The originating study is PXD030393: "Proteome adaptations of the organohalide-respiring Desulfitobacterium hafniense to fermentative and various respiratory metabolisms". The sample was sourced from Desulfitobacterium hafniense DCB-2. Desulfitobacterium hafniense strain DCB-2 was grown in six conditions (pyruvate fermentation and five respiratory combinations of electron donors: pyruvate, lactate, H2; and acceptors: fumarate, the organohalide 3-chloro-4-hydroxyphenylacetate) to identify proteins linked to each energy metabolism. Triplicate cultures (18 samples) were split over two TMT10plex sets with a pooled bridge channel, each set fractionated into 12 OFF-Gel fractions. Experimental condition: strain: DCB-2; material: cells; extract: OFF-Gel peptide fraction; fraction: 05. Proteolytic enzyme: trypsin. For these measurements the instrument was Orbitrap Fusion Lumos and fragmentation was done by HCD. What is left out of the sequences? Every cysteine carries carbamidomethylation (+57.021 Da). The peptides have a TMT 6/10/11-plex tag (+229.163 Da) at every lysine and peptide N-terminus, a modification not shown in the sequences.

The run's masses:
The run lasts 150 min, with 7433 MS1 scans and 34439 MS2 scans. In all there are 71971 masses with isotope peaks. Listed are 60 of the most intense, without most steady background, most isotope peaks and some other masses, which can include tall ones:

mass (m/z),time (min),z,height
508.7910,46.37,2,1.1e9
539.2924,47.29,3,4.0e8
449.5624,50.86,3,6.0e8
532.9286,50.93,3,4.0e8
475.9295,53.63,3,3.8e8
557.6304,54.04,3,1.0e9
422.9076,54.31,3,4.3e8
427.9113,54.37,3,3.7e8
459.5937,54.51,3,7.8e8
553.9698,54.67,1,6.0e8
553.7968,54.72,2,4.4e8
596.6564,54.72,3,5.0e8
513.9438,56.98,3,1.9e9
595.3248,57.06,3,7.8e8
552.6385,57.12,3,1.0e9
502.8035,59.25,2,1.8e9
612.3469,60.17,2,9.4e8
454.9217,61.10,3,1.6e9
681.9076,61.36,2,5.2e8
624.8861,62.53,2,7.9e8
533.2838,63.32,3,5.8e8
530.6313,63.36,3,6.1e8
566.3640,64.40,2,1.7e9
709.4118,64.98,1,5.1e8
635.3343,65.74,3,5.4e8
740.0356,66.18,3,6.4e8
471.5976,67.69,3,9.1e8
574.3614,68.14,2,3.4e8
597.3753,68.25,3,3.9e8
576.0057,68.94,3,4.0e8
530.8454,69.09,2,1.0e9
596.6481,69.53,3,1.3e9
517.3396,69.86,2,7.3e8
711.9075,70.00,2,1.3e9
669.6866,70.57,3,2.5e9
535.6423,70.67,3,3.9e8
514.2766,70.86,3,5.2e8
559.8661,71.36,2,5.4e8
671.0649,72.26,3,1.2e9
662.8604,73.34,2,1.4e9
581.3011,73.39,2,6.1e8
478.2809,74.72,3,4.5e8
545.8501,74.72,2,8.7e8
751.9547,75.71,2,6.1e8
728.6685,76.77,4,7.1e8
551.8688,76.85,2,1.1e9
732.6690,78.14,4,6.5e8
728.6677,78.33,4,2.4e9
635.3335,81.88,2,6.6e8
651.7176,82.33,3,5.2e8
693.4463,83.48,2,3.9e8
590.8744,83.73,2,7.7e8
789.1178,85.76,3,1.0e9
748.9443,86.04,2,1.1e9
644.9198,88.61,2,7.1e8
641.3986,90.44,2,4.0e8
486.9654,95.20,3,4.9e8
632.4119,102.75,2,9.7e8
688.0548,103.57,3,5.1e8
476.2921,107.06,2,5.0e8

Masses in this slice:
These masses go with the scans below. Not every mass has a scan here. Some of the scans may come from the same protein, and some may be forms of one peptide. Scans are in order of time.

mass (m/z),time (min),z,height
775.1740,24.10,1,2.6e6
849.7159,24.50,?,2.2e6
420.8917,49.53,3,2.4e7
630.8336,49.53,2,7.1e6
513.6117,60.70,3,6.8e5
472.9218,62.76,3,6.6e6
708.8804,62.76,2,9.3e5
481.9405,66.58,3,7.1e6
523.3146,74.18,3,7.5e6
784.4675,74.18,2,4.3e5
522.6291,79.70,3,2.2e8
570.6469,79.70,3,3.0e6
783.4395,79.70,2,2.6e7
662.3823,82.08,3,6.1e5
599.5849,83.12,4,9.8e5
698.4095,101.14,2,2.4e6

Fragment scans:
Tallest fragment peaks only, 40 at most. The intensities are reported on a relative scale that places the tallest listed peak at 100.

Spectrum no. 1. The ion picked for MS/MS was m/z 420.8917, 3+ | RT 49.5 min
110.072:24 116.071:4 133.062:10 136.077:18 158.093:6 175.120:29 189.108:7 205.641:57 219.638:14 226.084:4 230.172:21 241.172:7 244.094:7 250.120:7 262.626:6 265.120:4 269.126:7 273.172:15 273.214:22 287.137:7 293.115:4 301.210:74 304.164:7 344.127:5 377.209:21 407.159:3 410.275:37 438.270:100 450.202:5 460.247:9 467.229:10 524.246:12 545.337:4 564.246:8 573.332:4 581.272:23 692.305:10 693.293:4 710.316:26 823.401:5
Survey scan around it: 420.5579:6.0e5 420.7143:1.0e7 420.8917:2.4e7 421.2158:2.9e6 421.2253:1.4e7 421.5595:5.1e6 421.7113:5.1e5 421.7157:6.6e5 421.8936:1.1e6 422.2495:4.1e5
Assignment: AHIENYER
Chance of being right: 99%
Close rivals: -
Assignments:
mz,ion
110.072,H immonium
136.077,Y immonium
158.093,y1-NH3
175.120,y1
219.638,b2++
226.084,internal-EN-H2O
230.172,intact tag
244.094,internal-EN
265.120,internal-YE-CO
273.214,a1
287.137,y2-NH3
293.115,internal-YE
301.210,b1
304.164,y2
407.159,internal-ENY
410.275,a2
438.270,b2
450.202,y3-NH3
467.229,y3
564.246,y4-NH3
581.272,y4
692.305,y5-H2O
693.293,y5-NH3
710.316,y5
823.401,y6

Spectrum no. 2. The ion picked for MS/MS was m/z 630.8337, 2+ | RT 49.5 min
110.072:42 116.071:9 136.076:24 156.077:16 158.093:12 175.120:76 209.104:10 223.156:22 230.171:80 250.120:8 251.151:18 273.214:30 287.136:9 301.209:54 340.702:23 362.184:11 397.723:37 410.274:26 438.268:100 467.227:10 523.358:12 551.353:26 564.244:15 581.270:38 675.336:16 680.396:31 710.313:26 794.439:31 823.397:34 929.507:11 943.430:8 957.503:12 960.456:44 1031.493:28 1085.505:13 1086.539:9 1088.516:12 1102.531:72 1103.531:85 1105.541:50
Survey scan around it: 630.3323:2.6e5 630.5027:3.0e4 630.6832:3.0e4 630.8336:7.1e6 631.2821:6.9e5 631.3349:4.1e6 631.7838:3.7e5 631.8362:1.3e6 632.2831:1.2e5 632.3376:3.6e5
Same neutral mass as scan 1, at another charge and at about the same time. The peaks in common include scan 1's b1, b2, y1, y3, y4, y5 and y6.
Assignment: AHIENYER
Chance of being right: 99%
Close rivals: -
Assignments:
mz,ion
110.072,H immonium
136.076,Y immonium
158.093,y1-NH3
175.120,y1
223.156,internal-HI-CO
230.171,intact tag
251.151,internal-HI
273.214,a1
287.136,y2-NH3
301.209,b1
340.702,b4++
397.723,b5++
410.274,a2
438.268,b2
467.227,y3
523.358,a3
551.353,b3
564.244,y4-NH3
581.270,y4
680.396,b4
710.313,y5
794.439,b5
823.397,y6
929.507,a6
943.430,y7-NH3
957.503,b6
960.456,y7
1086.539,b7

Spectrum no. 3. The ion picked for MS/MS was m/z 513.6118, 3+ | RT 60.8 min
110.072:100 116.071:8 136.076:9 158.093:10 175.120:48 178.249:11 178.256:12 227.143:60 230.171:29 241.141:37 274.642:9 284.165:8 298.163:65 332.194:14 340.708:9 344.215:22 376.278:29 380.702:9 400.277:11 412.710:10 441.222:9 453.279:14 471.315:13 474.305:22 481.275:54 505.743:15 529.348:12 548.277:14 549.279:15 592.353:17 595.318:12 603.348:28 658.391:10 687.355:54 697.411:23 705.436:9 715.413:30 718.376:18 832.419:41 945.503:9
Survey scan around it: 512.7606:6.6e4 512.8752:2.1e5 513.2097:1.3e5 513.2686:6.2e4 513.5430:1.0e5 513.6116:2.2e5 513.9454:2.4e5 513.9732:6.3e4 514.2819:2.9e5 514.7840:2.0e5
Assignment: GPSTDHGELALGR
Chance of being right: 80%
Close rivals: anything else, 20%
Assignments:
mz,ion
110.072,H immonium
158.093,y1-NH3
175.120,y1
230.171,intact tag
412.710,b6++
441.222,b7++
505.743,b8++
529.348,y5
658.391,y6
687.355,b5
715.413,y7

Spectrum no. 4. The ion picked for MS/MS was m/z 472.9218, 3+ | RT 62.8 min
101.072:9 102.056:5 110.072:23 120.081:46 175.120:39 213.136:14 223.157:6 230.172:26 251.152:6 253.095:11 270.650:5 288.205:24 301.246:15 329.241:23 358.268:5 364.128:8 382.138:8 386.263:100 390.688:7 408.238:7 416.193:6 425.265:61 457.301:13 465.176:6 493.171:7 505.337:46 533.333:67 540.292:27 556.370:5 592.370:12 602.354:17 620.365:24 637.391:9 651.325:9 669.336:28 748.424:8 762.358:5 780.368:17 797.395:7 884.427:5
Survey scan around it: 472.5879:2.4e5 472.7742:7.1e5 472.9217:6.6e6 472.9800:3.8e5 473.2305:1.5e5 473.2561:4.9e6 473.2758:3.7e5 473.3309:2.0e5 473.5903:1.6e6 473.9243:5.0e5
Assignment: VGFSQEDHIR
Chance of being right: 99%
Close rivals: -
Assignments:
mz,ion
101.072,Q immonium
102.056,E immonium
110.072,H immonium
120.081,F immonium
175.120,y1
213.136,y3++
223.157,internal-HI-CO
230.172,intact tag
251.152,internal-HI
253.095,internal-DH
270.650,y4++
288.205,y2
301.246,a1
329.241,b1
358.268,a2
364.128,internal-EDH-H2O
382.138,internal-EDH
386.263,b2
390.688,y6-NH3++
408.238,y3-NH3
425.265,y3
505.337,a3
533.333,b3
540.292,y4
592.370,a4
602.354,b4-H2O
620.365,b4
651.325,y5-H2O
669.336,y5
748.424,b5
780.368,y6-NH3
797.395,y6
884.427,y7

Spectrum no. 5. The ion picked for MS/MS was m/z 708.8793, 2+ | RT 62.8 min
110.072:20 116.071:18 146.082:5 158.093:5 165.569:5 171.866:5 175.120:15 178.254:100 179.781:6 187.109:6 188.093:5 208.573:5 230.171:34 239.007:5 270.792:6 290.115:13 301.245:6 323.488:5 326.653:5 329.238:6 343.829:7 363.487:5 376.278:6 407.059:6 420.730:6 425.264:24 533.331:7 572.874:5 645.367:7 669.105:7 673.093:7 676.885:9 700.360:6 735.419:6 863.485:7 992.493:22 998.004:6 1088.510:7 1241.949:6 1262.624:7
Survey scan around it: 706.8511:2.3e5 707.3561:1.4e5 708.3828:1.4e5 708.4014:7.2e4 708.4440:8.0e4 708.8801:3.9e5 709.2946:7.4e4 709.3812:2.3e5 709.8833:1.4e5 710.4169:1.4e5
Same neutral mass as scan 4, at another charge and at about the same time. The peaks in common include that scan's b1, b3, y1 and y3.
Assignment: VGFSQEDHIR
Chance of being right: 90%
Close rivals: -
Assignments:
mz,ion
110.072,H immonium
158.093,y1-NH3
175.120,y1
230.171,intact tag
301.245,a1
329.238,b1
425.264,y3
533.331,b3
700.360,p-NH3++
992.493,b7
1088.510,y9

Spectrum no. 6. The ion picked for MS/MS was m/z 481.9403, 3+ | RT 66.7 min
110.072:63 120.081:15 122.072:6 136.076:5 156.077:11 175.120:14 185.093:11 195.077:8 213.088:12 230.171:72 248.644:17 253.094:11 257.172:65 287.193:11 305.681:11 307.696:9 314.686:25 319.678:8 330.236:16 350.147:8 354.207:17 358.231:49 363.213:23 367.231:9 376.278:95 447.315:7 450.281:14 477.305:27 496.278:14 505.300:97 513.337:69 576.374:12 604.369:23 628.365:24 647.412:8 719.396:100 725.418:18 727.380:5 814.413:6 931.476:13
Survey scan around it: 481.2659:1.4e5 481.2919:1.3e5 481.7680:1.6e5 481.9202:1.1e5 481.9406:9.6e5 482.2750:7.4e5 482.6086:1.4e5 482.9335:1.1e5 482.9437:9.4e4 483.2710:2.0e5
Assignment: GAFVDPDHK
Chance of being right: 99%
Close rivals: -
Assignments:
mz,ion
110.072,H immonium
120.081,F immonium
185.093,internal-DP-CO
213.088,internal-DP
230.171,intact tag
253.094,internal-DH
257.172,y2++
287.193,b1
305.681,y3-H2O++
314.686,y3++
330.236,a2
350.147,internal-PDH
354.207,y4-H2O++
358.231,b2
363.213,y4++
376.278,y1
477.305,a3
505.300,b3
513.337,y2
576.374,a4
604.369,b4
628.365,y3
719.396,b5
725.418,y4
931.476,b7

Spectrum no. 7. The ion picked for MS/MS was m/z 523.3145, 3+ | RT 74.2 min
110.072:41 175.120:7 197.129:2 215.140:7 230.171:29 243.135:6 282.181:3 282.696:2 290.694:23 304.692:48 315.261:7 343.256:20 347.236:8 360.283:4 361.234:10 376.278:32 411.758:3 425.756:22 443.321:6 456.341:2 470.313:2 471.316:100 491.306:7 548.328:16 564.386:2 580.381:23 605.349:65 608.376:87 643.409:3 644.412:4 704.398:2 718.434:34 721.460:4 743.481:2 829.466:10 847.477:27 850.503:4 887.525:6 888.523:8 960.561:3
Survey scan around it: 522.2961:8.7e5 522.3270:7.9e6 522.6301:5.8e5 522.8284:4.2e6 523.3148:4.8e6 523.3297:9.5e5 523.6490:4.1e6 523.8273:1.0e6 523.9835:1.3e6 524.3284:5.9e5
Assignment: IQHIELGGDK
Chance of being right: 99%
Close rivals: -
Assignments:
mz,ion
110.072,H immonium
215.140,internal-IE-CO
230.171,intact tag
243.135,internal-IE
304.692,b3++
315.261,a1
343.256,b1
361.234,b4++
376.278,y1
425.756,b5++
443.321,a2
471.316,b2
491.306,y2
548.328,y3
580.381,a3
605.349,y4
608.376,b3
718.434,y5
721.460,b4
829.466,y6-H2O
847.477,y6
850.503,b5
960.561,y7

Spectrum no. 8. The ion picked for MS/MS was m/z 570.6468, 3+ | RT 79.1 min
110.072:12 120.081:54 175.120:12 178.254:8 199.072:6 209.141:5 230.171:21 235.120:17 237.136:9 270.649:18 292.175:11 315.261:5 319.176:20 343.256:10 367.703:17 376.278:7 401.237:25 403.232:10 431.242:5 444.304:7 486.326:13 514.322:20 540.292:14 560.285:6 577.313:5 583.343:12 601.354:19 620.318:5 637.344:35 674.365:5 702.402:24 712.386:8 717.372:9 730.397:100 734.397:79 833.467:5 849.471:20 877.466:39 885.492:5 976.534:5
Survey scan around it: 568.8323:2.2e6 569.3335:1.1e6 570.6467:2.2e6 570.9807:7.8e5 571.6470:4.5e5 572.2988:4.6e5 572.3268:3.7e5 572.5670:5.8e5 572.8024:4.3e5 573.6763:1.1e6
Assignment: GNISEFVPPHVER
Chance of being right: 99%
Close rivals: -
Assignments:
mz,ion
110.072,H immonium
120.081,F immonium
175.120,y1
209.141,internal-HV-CO
230.171,intact tag
235.120,internal-PH
237.136,internal-HV
270.649,y4++
319.176,y5++
367.703,y6++
401.237,b2
403.232,y3
431.242,internal-VPPH
486.326,a3
514.322,b3
540.292,y4
560.285,internal-PPHVE
583.343,b4-H2O
601.354,b4
620.318,y5-NH3
637.344,y5
702.402,a5
712.386,b5-H2O
717.372,y6-NH3
730.397,b5
734.397,y6
833.467,y7
849.471,a6
877.466,b6
976.534,b7

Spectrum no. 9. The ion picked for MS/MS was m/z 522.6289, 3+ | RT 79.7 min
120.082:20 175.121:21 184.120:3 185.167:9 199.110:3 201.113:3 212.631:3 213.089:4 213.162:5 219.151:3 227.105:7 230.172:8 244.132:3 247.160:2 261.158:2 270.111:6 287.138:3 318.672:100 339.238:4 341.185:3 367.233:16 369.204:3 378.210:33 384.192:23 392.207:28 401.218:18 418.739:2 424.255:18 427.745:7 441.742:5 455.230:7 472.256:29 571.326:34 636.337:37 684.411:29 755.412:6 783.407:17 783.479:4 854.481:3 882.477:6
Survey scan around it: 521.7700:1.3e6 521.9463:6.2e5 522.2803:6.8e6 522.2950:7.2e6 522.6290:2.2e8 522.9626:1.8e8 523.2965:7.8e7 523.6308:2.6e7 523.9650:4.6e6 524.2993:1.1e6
Assignment: HGPDFVLVAPER
Chance of being right: 99%
Close rivals: -
Assignments:
mz,ion
120.082,F immonium
175.121,y1
184.120,b1++
185.167,internal-VL-CO
199.110,internal-PE-CO
201.113,y3++
212.631,b2++
213.089,internal-PD
213.162,internal-VL
227.105,internal-PE
230.172,intact tag
261.158,b3++
270.111,internal-GPD
287.138,y2-NH3
318.672,b4++
339.238,a1
367.233,b1
384.192,y3-NH3
392.207,b5++
401.218,y3
424.255,b2
441.742,b6++
455.230,y4-NH3
472.256,y4
571.326,y5
636.337,b4
684.411,y6
755.412,a5
783.407,b5
783.479,y7
854.481,a6
882.477,b6

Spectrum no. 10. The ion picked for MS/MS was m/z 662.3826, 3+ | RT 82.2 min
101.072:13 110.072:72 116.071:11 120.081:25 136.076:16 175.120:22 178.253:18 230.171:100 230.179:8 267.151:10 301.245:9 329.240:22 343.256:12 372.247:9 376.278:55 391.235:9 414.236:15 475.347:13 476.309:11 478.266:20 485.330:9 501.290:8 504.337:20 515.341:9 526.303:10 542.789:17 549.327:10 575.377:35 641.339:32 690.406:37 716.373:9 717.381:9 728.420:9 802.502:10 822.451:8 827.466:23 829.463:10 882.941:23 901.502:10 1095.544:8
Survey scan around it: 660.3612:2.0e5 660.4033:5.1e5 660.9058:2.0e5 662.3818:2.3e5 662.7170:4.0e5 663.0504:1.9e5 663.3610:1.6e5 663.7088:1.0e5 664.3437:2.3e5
Assignment: VFVN(deam)HQEVNLAQK
Chance of being right: 98%
Close rivals: -
Assignments:
mz,ion
101.072,Q immonium
110.072,H immonium
120.081,F immonium
230.171,intact tag
301.245,a1
329.240,b1
376.278,y1
414.236,b5++
476.309,b2
478.266,b6++
504.337,y2
542.789,b7++
575.377,b3
690.406,b4
802.502,y5
827.466,b5

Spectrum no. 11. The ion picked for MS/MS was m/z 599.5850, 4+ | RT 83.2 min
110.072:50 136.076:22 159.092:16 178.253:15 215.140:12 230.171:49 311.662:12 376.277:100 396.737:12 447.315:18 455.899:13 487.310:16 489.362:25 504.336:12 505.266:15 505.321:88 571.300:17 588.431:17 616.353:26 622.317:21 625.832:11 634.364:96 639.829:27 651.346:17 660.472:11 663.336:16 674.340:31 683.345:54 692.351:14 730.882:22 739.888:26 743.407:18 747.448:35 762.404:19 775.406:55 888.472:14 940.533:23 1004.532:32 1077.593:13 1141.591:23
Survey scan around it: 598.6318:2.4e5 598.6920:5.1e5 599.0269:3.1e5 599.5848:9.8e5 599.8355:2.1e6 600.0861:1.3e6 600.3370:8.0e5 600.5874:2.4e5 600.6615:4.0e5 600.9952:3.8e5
Assignment: AM(ox)GASVLEHHSLAVLEEK
Chance of being right: 99%
Close rivals: -
Assignments:
mz,ion
110.072,H immonium
230.171,intact tag
376.277,y1
455.899,b11+++
487.310,y2-H2O
505.266,b3
505.321,y2
571.300,b9++
616.353,y3-H2O
634.364,y3
639.829,b10++
663.336,b5
674.340,b11-H2O++
683.345,b11++
730.882,b12-H2O++
739.888,b12++
747.448,y4
762.404,b6
775.406,b13++
940.533,b8-CH4SO
1004.532,b8
1077.593,b9-CH4SO
1141.591,b9

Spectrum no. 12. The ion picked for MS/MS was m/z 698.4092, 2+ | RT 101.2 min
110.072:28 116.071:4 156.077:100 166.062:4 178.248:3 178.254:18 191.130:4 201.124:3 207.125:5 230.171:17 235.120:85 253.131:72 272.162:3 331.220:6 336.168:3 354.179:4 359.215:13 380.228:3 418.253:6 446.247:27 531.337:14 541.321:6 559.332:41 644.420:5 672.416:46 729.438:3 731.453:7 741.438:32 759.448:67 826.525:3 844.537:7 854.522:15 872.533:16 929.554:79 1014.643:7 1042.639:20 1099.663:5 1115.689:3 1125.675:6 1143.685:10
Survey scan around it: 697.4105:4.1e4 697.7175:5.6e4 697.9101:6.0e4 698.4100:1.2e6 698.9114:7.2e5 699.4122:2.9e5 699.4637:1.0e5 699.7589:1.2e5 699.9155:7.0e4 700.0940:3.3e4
Assignment: ESILSIGLTPH
Chance of being right: 99%
Close rivals: -
Assignments:
mz,ion
110.072,H immonium
156.077,y1
201.124,internal-SI
230.171,intact tag
235.120,y2-H2O
253.131,y2
272.162,internal-GLT
331.220,a1
336.168,y3-H2O
354.179,y3
359.215,b1
418.253,a2
446.247,b2
531.337,a3
541.321,b3-H2O
559.332,b3
644.420,a4
672.416,b4
731.453,a5
741.438,b5-H2O
759.448,b5
844.537,a6
854.522,b6-H2O
872.533,b6
929.554,b7
1014.643,a8
1042.639,b8
1115.689,a9
1125.675,b9-H2O
1143.685,b9

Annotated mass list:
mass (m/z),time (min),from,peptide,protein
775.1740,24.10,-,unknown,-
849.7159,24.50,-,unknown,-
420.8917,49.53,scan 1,AHIENYER,Stage 0 sporulation protein A homolog (B8FYL8)
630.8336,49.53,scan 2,AHIENYER,Stage 0 sporulation protein A homolog (B8FYL8)
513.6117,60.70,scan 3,GPSTDHGELALGR (uncertain),"rpoB, if the peptide is right"
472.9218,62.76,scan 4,VGFSQEDHIR,CRISPR-associated helicase Cas3 (B8FSG0)
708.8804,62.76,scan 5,VGFSQEDHIR,CRISPR-associated helicase Cas3 (B8FSG0)
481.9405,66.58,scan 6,GAFVDPDHK,Ferredoxin (B8FUQ7)
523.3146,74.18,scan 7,IQHIELGGDK,Ferredoxin (B8FUQ7)
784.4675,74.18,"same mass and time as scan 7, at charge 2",IQHIELGGDK,Ferredoxin (B8FUQ7)
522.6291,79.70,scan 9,HGPDFVLVAPER,rpoB
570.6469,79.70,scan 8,GNISEFVPPHVER,coaD
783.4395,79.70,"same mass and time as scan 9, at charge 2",HGPDFVLVAPER,rpoB
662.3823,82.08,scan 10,VFVN(deam)HQEVNLAQK,Stage 0 sporulation protein A homolog (B8FYL8)
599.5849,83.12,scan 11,AM(ox)GASVLEHHSLAVLEEK,CRISPR-associated helicase Cas3 (B8FSG0)
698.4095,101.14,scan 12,ESILSIGLTPH,Ferredoxin (B8FUQ7)

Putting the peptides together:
- Scans 1, 2 and 10: 2 peptides of Stage 0 sporulation protein A homolog (Dhaf_2918, B8FYL8). These scans cover residues 114-121 and 150-162 of its 232 residues.
- Scans 4, 5 and 11: 2 peptides of CRISPR-associated helicase Cas3 (Dhaf_3933, B8FSG0). These scans cover residues 228-237 and 328-345 of its 805 residues.
- Scans 6, 7 and 12: 3 peptides of Ferredoxin (Dhaf_4322, B8FUQ7). These scans cover residues 447-455, 539-549 and 586-595 of its 611 residues.